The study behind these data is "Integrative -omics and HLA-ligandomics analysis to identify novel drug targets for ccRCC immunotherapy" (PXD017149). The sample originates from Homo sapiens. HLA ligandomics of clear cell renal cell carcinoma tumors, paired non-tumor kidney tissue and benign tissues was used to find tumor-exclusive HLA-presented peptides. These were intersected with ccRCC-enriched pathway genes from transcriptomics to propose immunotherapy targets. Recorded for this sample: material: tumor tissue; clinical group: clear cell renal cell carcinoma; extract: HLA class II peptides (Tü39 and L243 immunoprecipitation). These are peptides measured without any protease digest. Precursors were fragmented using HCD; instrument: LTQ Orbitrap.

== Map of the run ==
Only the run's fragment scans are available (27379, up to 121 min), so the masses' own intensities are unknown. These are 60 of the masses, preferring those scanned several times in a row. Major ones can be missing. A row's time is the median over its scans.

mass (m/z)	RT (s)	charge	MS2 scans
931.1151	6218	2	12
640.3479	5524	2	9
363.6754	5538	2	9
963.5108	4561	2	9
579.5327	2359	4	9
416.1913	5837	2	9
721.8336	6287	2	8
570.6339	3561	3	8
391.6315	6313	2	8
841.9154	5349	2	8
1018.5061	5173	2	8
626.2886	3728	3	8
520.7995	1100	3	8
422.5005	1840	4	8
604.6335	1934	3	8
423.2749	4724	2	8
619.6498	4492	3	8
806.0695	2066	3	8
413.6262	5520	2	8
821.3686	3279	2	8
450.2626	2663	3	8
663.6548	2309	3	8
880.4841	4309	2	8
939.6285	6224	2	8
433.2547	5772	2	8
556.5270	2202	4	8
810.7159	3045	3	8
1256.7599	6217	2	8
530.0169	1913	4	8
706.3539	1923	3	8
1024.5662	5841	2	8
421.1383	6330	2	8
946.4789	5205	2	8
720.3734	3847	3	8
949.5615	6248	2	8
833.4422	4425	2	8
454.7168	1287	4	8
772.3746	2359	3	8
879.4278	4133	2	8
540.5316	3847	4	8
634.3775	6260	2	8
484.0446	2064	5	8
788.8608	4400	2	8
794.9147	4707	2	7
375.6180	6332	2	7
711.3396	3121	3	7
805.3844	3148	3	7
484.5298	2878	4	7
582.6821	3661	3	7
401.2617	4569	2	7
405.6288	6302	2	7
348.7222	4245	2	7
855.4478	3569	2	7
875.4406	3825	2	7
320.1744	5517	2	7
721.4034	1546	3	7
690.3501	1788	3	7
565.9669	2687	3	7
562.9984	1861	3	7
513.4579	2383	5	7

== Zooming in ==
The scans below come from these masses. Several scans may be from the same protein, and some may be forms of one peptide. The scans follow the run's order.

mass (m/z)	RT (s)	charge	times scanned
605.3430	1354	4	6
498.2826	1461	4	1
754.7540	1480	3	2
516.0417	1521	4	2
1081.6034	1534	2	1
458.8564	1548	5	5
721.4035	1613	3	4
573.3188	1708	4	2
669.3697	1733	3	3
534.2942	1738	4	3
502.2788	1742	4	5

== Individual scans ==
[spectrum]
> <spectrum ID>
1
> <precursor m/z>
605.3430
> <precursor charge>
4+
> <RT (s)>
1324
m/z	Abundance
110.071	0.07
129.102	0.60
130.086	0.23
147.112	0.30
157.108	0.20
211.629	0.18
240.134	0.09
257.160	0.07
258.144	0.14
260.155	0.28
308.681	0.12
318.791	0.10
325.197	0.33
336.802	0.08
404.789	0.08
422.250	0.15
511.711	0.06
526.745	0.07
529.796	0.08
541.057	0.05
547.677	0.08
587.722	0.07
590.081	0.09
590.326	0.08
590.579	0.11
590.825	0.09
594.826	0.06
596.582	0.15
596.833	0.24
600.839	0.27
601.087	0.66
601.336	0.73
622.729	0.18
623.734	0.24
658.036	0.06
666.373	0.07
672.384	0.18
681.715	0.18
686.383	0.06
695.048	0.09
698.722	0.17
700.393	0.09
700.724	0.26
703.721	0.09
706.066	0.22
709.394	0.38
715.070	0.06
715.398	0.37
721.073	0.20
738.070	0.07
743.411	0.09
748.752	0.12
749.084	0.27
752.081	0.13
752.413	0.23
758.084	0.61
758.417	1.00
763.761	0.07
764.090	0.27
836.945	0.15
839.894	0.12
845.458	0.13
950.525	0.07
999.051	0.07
Putative IDs:
  RPAPPPISGGGYRARPAKAAATQK: 0.90
Ion assignments:
m/z 758.417: b15-H2O++
m/z 601.336: p-NH3++++ isotope
m/z 601.087: p-NH3++++
m/z 758.084: b23+++
m/z 129.102: y1-H2O
m/z 715.398: b22+++
m/z 325.197: b3
m/z 147.112: y1
m/z 260.155: b5++
m/z 600.839: p-H2O++++
m/z 130.086: y1-NH3
m/z 681.715: b21+++
m/z 211.629: b4++
m/z 698.722: y21+++
m/z 836.945: y17-NH3++
m/z 422.250: b4
m/z 258.144: y2-NH3
m/z 845.458: y17++
m/z 308.681: b6++
m/z 700.393: y7-NH3
m/z 950.525: y19++
m/z 257.160: y2-H2O
m/z 666.373: y20+++
m/z 999.051: y20++
m/z 658.036: b20+++

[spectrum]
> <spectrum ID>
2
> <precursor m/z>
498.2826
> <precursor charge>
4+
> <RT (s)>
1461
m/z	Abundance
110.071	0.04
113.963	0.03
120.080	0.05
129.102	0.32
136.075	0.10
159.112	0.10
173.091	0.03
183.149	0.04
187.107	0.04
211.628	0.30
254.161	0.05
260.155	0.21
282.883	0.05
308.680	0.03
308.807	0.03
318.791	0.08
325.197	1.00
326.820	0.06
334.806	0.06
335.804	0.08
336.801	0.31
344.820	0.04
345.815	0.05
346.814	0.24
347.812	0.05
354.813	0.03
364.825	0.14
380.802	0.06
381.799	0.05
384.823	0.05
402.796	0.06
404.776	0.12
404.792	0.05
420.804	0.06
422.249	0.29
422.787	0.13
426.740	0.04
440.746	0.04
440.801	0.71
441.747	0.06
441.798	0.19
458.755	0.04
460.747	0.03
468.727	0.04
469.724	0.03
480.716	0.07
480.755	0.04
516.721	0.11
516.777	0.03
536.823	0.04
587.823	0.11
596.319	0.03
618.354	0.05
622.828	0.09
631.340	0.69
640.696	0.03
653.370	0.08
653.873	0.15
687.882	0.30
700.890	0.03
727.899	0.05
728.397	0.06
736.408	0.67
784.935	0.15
Against scan 1, this peptide measures about 428.24 Da lighter. Shared peaks include that scan's b3, b4, b4++, b5++ and b6++. Moved by the same mass, divided by the ion's charge: that scan's y17++ to 631.340 (y13++ here), y19++ to 736.408 (y15++ here), y20++ to 784.935 (y16++ here).
Putative IDs:
  RPAPPPISGGGYRARPAKAA: 0.90
Ion assignments:
m/z 325.197: b3
m/z 631.340: y13++
m/z 736.408: y15++
m/z 687.882: y14++
m/z 211.628: b4++
m/z 422.249: b4
m/z 260.155: b5++
m/z 784.935: y16++
m/z 587.823: y12++
m/z 136.075: imm. Y
m/z 622.828: y13-NH3++
m/z 728.397: y15-NH3++ isotope
m/z 727.899: y15-NH3++
m/z 254.161: b2
m/z 308.680: b6++

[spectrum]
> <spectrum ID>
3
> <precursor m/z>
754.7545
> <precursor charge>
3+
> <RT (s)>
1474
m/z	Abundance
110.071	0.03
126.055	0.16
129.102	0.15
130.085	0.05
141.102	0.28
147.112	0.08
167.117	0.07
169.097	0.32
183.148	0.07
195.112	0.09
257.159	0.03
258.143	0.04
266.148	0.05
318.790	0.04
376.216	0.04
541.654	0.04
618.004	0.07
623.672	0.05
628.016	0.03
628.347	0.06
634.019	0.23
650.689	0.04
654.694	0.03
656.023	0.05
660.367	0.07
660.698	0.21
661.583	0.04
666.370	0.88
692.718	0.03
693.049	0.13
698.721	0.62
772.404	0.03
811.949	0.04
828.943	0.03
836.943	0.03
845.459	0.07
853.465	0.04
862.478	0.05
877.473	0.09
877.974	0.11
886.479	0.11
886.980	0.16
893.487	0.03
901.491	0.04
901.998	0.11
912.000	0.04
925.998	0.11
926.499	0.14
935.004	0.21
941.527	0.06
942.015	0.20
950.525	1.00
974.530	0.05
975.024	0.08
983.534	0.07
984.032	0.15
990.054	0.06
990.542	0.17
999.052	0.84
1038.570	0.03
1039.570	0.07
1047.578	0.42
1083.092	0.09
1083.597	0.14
Compared with scan 1, the neutral mass is about 156.10 Da lighter. Recurring here: that scan's y1, y17++, y19++, y20++, y20+++ and y21+++. Moved by the same mass: that scan's b3 to 169.097 (b2 here), b4 to 266.148 (b3 here).
Putative IDs:
  PAPPPISGGGYRARPAKAAATQK: 0.90
Ion assignments:
m/z 950.525: y19++
m/z 666.370: y20+++
m/z 999.052: y20++
m/z 698.721: y21+++
m/z 1047.578: y21++
m/z 169.097: b2
m/z 141.102: a2
m/z 935.004: b20-H2O++
m/z 942.015: y19-NH3++
m/z 990.542: y20-NH3++
m/z 129.102: y1-H2O
m/z 1083.597: y22++ isotope
m/z 901.998: y18++
m/z 1083.092: y22++
m/z 195.112: int PP
m/z 147.112: y1
m/z 845.459: y17++
m/z 167.117: int PP-CO
m/z 660.367: b7
m/z 941.527: y19-H2O++
m/z 990.054: y20-H2O++
m/z 266.148: b3
m/z 130.085: y1-NH3
m/z 258.143: y2-NH3
m/z 376.216: y3
m/z 836.943: y17-NH3++
m/z 893.487: y18-NH3++
m/z 1038.570: y21-H2O++
m/z 257.159: y2-H2O
m/z 828.943: b17-NH3++

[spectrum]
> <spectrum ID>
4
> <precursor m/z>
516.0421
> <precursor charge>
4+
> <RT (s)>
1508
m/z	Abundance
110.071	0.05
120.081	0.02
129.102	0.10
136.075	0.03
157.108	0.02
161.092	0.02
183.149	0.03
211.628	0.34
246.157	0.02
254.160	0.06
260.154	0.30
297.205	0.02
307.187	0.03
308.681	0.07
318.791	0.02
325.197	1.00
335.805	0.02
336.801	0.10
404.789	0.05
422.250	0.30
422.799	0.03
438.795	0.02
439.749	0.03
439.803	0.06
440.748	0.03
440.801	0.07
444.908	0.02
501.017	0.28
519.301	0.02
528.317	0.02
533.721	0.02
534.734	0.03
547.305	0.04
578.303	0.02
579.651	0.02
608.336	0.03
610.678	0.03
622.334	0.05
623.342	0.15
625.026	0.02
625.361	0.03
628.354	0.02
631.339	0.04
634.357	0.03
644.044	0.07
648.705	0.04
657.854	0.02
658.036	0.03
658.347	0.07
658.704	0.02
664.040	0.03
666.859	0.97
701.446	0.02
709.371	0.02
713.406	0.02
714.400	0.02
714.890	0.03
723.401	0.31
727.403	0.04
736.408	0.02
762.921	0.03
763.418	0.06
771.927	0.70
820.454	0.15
Compared with scan 2, this peptide measures about 71.04 Da heavier. Recurring here: scan 2's b2, b3, b4, b4++, b5++ and b6++. Shifted by that mass, divided by the ion's charge: scan 2's y12++ to 623.342 (y13++ here), y13++ to 666.859 (y14++ here), y14++ to 723.401 (y15++ here), y15++ to 771.927 (y16++ here), y16++ to 820.454 (y17++ here).
Putative IDs:
  RPAPPPISGGGYRARPAKAAA: 0.99
Ion assignments:
m/z 325.197: b3
m/z 666.859: y14++
m/z 771.927: y16++
m/z 211.628: b4++
m/z 723.401: y15++
m/z 260.154: b5++
m/z 422.250: b4
m/z 623.342: y13++
m/z 820.454: y17++
m/z 658.347: y14-NH3++
m/z 308.681: b6++
m/z 763.418: y16-NH3++
m/z 254.160: b2
m/z 547.305: y17+++
m/z 307.187: b3-H2O
m/z 634.357: b19+++
m/z 658.036: b20+++
m/z 762.921: y16-H2O++
m/z 610.678: b18+++
m/z 136.075: imm. Y
m/z 714.890: y15-NH3++
m/z 519.301: b5
m/z 444.908: y14+++
m/z 657.854: y14-H2O++
m/z 579.651: y18+++
m/z 161.092: y2
m/z 528.317: y6
m/z 714.400: y15-H2O++
m/z 297.205: a3

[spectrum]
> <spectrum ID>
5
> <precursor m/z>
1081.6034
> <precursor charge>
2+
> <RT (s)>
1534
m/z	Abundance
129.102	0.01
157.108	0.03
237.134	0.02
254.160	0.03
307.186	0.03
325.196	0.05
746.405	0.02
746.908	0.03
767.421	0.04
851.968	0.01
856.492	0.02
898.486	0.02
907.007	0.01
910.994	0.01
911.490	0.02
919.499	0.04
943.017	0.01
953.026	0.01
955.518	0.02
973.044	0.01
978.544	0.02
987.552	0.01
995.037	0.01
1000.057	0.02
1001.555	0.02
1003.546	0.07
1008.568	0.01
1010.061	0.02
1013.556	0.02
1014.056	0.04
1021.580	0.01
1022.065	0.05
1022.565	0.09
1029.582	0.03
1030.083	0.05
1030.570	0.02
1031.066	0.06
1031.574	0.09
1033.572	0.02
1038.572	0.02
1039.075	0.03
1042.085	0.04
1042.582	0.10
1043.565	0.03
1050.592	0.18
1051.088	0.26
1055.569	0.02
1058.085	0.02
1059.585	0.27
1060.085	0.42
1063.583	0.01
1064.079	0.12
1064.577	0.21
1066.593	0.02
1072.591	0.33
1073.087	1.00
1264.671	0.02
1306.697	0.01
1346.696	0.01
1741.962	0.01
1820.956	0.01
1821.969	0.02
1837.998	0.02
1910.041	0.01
Putative IDs:
  RPAPPPISGGGYRARPAKAAAT: 0.90
Ion assignments:
m/z 1073.087: p-NH3++
m/z 1072.591: p-H2O++
m/z 1022.565: b21++ isotope
m/z 1003.546: y21++
m/z 1022.065: b21++
m/z 325.196: b3
m/z 919.499: y19++
m/z 767.421: b15++
m/z 1014.056: b21-NH3++ isotope
m/z 307.186: b3-H2O
m/z 254.160: b2
m/z 1837.998: y19
m/z 1013.556: b21-NH3++
m/z 856.492: y9
m/z 911.490: y19-NH3++ isotope
m/z 1821.969: y19-NH3 isotope
m/z 237.134: b2-NH3
m/z 1306.697: b13
m/z 910.994: y19-NH3++
m/z 995.037: y21-NH3++
m/z 1820.956: y19-NH3
m/z 907.007: b18-NH3++

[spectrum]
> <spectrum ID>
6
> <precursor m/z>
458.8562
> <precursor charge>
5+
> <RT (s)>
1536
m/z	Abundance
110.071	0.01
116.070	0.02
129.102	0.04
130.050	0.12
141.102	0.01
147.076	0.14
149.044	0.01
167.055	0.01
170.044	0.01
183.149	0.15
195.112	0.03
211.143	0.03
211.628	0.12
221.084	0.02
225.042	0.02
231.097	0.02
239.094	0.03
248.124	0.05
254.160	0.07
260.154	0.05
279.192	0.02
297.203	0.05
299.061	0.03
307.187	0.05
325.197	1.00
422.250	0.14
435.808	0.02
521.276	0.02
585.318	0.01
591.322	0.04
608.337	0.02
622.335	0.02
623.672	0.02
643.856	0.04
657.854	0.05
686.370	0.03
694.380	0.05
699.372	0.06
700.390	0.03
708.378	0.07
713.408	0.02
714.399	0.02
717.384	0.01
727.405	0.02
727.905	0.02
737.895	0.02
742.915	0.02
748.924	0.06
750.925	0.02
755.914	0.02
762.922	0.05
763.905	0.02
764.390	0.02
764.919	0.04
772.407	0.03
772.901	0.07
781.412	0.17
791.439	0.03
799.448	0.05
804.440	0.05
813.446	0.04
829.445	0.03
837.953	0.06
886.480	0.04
Against scan 1, this peptide measures about 128.10 Da lighter. The peaks in common include scan 1's b3, b4, b4++ and b5++. Shifted by that mass, divided by the ion's charge: that scan's y17++ to 781.412 (y16++ here), y19++ to 886.480 (y18++ here), y20+++ to 623.672 (y19+++ here).
Putative IDs:
  RPAPPPISGGGYRARPAKAAATQ: 0.90
Ion assignments:
m/z 325.197: b3
m/z 781.412: y16++
m/z 183.149: int PI-CO
m/z 422.250: b4
m/z 147.076: y1
m/z 130.050: y1-NH3
m/z 211.628: b4++
m/z 254.160: b2
m/z 772.901: y16-NH3++
m/z 837.953: y17++
m/z 260.154: b5++
m/z 248.124: y2
m/z 297.203: a3
m/z 307.187: b3-H2O
m/z 799.448: b8-NH3
m/z 643.856: y12-NH3++
m/z 886.480: y18++
m/z 591.322: y18+++
m/z 211.143: int PI
m/z 195.112: int PP
m/z 829.445: y17-NH3++
m/z 772.407: y16-H2O++
m/z 737.895: y15++
m/z 623.672: y19+++
m/z 231.097: y2-NH3
m/z 521.276: y16+++

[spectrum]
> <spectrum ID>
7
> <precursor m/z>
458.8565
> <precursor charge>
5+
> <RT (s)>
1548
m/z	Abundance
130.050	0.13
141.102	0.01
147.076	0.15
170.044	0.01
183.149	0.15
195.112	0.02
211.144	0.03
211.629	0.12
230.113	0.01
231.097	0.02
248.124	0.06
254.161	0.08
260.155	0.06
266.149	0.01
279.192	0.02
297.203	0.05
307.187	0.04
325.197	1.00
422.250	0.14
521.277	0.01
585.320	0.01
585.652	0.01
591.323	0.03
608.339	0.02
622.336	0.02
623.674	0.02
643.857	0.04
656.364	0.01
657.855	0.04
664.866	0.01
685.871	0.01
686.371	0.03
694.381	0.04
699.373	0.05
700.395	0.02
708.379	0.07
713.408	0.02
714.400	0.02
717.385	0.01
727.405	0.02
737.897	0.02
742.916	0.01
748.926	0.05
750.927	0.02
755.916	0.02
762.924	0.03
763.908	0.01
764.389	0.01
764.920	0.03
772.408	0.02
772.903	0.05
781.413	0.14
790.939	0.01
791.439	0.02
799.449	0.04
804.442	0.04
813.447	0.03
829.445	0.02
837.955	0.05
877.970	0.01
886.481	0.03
Same precursor as scan 6 and at about the same time. Shared peaks include scan 6's y2, y15++, y16++, y16+++, y17++, y18++, y18+++ and y19+++.
Putative IDs:
  RPAPPPISGGGYRARPAKAAATQ: 0.90
Ion assignments:
m/z 325.197: b3
m/z 183.149: int PI-CO
m/z 147.076: y1
m/z 781.413: y16++
m/z 422.250: b4
m/z 130.050: y1-NH3
m/z 211.629: b4++
m/z 254.161: b2
m/z 248.124: y2
m/z 260.155: b5++
m/z 772.903: y16-NH3++
m/z 297.203: a3
m/z 837.955: y17++
m/z 307.187: b3-H2O
m/z 799.449: b8-NH3
m/z 643.857: y12-NH3++
m/z 886.481: y18++
m/z 591.323: y18+++
m/z 211.144: int PI
m/z 195.112: int PP
m/z 772.408: y16-H2O++
m/z 829.445: y17-NH3++
m/z 231.097: y2-NH3
m/z 737.897: y15++
m/z 623.674: y19+++
m/z 521.277: y16+++
m/z 230.113: y2-H2O
m/z 266.149: int PAP
m/z 877.970: y18-NH3++

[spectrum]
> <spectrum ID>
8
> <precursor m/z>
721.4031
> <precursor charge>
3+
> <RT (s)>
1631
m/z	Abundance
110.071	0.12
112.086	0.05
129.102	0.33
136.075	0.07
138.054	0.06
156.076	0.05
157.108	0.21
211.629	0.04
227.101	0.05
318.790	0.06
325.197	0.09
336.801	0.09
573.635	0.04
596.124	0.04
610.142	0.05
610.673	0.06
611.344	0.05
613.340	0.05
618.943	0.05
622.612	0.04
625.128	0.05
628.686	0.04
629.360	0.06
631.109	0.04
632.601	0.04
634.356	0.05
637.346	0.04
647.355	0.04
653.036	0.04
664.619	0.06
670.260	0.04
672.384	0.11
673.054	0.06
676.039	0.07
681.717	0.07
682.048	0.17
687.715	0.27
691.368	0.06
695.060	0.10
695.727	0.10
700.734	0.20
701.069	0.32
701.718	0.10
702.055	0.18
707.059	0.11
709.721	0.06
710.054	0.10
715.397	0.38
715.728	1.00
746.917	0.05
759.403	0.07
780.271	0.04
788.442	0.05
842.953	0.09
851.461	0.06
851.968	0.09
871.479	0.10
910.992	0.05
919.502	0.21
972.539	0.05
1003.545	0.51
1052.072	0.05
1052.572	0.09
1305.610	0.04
Same neutral mass as scan 5, in a different charge state, but 2 min later. Shared peaks include that scan's b3, y19++ and y21++.
Putative IDs:
  RPAPPPISGGGYRARPAKAAAT: 0.60
Ion assignments:
m/z 715.728: p-NH3+++
m/z 1003.545: y21++
m/z 715.397: p-H2O+++
m/z 919.502: y19++
m/z 842.953: b17-NH3++
m/z 851.968: b17++ isotope
m/z 325.197: b3
m/z 136.075: imm. Y
m/z 851.461: b17++
m/z 629.360: y7
m/z 613.340: y19+++
m/z 910.992: y19-NH3++
m/z 611.344: y7-H2O
m/z 112.086: imm. R-NH3
m/z 211.629: b4++

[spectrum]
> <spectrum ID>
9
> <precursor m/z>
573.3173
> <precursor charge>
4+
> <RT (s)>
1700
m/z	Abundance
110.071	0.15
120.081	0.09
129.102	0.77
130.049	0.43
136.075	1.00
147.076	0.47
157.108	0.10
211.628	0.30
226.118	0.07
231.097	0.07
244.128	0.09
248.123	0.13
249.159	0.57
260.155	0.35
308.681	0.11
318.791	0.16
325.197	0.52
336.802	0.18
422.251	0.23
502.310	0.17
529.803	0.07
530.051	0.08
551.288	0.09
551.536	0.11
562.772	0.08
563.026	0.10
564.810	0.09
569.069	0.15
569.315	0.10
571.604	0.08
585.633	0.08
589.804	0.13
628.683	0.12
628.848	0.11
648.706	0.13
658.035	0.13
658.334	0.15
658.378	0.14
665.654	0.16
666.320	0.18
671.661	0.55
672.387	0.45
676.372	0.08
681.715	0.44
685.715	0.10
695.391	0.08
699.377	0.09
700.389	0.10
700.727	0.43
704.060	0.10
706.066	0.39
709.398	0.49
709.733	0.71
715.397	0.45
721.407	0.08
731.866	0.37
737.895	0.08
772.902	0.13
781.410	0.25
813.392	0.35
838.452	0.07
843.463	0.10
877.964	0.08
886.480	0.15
Same neutral mass as scan 6, at another charge, but 3 min later. Shared peaks include scan 6's b4, b4++, b5++, y1, y2, y15++, y16++ and y18++.
Putative IDs:
  RPAPPPISGGGYRARPAKAAATQ: 0.90
Ion assignments:
m/z 136.075: imm. Y
m/z 325.197: b3
m/z 147.076: y1
m/z 715.397: b22+++
m/z 681.715: b21+++
m/z 130.049: y1-NH3
m/z 260.155: b5++
m/z 211.628: b4++
m/z 781.410: y16++
m/z 422.251: b4
m/z 886.480: y18++
m/z 772.902: y16-NH3++
m/z 248.123: y2
m/z 658.035: b20+++
m/z 308.681: b6++
m/z 244.128: int AAT
m/z 737.895: y15++
m/z 877.964: y18-NH3++
m/z 231.097: y2-NH3
m/z 226.118: int AAT-H2O

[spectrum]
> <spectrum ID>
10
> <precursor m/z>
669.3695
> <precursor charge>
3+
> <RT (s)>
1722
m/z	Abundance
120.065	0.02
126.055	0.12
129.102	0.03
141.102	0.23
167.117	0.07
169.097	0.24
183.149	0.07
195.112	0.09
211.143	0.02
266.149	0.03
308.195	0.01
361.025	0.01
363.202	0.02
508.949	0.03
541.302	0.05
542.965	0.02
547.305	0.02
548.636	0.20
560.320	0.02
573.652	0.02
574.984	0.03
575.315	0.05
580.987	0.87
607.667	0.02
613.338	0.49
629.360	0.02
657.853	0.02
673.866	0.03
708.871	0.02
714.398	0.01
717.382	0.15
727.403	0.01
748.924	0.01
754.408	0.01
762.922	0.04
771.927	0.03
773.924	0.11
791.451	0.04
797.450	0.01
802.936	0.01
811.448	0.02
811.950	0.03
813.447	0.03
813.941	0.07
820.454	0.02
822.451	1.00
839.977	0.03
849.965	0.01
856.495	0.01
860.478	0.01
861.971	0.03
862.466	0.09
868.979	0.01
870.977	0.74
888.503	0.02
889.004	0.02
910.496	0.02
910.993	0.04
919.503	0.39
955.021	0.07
Compared with scan 5, the neutral mass is about 156.11 Da lighter. Shared peaks include scan 5's y9 and y19++. Moved by the same mass: that scan's b3 to 169.097 (b2 here).
Putative IDs:
  PAPPPISGGGYRARPAKAAAT: 0.99
Ion assignments:
m/z 822.451: y17++
m/z 580.987: y18+++
m/z 870.977: y18++
m/z 613.338: y19+++
m/z 919.503: y19++
m/z 169.097: b2
m/z 141.102: a2
m/z 773.924: y16++
m/z 862.466: y18-NH3++
m/z 195.112: int PP
m/z 813.941: y17-NH3++
m/z 955.021: y20++
m/z 183.149: int PI-CO
m/z 167.117: int PP-CO
m/z 910.993: y19-NH3++
m/z 266.149: b3
m/z 861.971: y18-H2O++
m/z 673.866: y14++
m/z 813.447: y17-H2O++
m/z 629.360: y7
m/z 211.143: int PI
m/z 708.871: y15-NH3++
m/z 910.496: y19-H2O++
m/z 547.305: int YRAR
m/z 363.202: b4
m/z 120.065: y1
m/z 856.495: y9
m/z 308.195: int PPI

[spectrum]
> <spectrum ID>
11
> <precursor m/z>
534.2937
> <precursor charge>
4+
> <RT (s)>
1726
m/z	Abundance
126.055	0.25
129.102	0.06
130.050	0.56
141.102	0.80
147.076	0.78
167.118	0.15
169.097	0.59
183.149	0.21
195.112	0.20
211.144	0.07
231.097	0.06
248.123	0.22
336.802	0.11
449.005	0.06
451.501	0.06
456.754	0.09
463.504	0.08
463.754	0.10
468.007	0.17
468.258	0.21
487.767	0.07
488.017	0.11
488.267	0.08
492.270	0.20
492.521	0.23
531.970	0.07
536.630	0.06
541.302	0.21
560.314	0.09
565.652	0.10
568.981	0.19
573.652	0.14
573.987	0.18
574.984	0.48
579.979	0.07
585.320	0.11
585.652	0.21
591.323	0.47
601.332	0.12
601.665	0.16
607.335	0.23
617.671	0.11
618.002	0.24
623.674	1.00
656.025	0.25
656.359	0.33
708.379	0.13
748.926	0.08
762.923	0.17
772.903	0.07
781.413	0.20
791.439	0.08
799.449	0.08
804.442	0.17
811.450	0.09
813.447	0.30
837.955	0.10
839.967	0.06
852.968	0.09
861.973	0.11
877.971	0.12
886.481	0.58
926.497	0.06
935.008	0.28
Relative to scan 10, the neutral mass is about 128.06 Da heavier. Recurring here: that scan's b2. Shifted by that mass, divided by the ion's charge: scan 10's y1 to 248.123 (y2 here), y16++ to 837.955 (y17++ here), y17++ to 886.481 (y18++ here), y18++ to 935.008 (y19++ here), y18+++ to 623.674 (y19+++ here).
Putative IDs:
  PAPPPISGGGYRARPAKAAATQ: 0.90
Ion assignments:
m/z 623.674: y19+++
m/z 141.102: a2
m/z 147.076: y1
m/z 169.097: b2
m/z 886.481: y18++
m/z 130.050: y1-NH3
m/z 591.323: y18+++
m/z 656.359: y20+++ isotope
m/z 935.008: y19++
m/z 656.025: y20+++
m/z 248.123: y2
m/z 183.149: int PI-CO
m/z 468.258: y19++++ isotope
m/z 781.413: y16++
m/z 492.270: b15+++
m/z 195.112: int PP
m/z 468.007: y19++++
m/z 167.118: int PP-CO
m/z 877.971: y18-NH3++
m/z 837.955: y17++
m/z 772.903: y16-NH3++
m/z 211.144: int PI
m/z 926.497: y19-NH3++
m/z 231.097: y2-NH3

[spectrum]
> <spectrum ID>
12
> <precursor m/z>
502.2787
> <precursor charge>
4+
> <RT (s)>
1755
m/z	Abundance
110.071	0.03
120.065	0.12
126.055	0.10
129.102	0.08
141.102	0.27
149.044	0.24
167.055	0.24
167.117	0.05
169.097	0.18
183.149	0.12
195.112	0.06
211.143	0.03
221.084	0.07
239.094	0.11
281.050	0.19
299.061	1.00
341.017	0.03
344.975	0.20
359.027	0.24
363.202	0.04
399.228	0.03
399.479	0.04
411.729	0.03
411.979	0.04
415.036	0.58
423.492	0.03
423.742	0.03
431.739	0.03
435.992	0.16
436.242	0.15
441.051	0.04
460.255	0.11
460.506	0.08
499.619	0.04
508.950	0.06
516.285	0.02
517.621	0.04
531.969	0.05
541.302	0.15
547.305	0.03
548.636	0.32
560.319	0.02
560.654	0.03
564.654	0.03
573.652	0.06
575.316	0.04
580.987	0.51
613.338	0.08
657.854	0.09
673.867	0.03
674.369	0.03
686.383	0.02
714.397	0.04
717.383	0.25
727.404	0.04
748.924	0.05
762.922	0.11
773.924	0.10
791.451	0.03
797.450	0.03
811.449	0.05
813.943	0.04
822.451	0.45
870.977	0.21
Same neutral mass as scan 10, in a different charge state. Shared peaks include that scan's b4, y1, y14++, y16++, y17++, y18++, y18+++ and y19+++.
Putative IDs:
  PAPPPISGGGYRARPAKAAAT: 0.90
Ion assignments:
m/z 580.987: y18+++
m/z 822.451: y17++
m/z 548.636: y17+++
m/z 141.102: a2
m/z 870.977: y18++
m/z 169.097: b2
m/z 435.992: y18++++
m/z 436.242: y18++++ isotope
m/z 120.065: y1
m/z 460.255: b5
m/z 773.924: y16++
m/z 613.338: y19+++
m/z 363.202: b4
m/z 813.943: y17-NH3++
m/z 674.369: y14++ isotope
m/z 673.867: y14++
m/z 547.305: int YRAR
m/z 516.285: y16+++

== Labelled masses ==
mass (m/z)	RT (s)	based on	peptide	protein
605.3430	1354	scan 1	RPAPPPISGGGYRARPAKAAATQK	FGB
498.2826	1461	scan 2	RPAPPPISGGGYRARPAKAA	FGB
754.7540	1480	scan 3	PAPPPISGGGYRARPAKAAATQK	FGB
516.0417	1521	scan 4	RPAPPPISGGGYRARPAKAAA	FGB
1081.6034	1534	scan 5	RPAPPPISGGGYRARPAKAAAT	FGB
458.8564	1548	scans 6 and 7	RPAPPPISGGGYRARPAKAAATQ	FGB
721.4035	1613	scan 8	RPAPPPISGGGYRARPAKAAAT (uncertain)	FGB, if the peptide is right
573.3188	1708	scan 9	RPAPPPISGGGYRARPAKAAATQ	FGB
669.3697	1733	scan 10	PAPPPISGGGYRARPAKAAAT	FGB
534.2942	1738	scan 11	PAPPPISGGGYRARPAKAAATQ	FGB
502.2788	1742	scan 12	PAPPPISGGGYRARPAKAAAT	FGB

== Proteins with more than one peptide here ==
- Scans 1, 2, 3, 4, 5, 6, 7, 9, 10, 11 and 12: 8 peptides of Fibrinogen beta chain (FGB, P02675). These scans cover residues 60-83 of its 491 residues. Scan 8 may belong here too.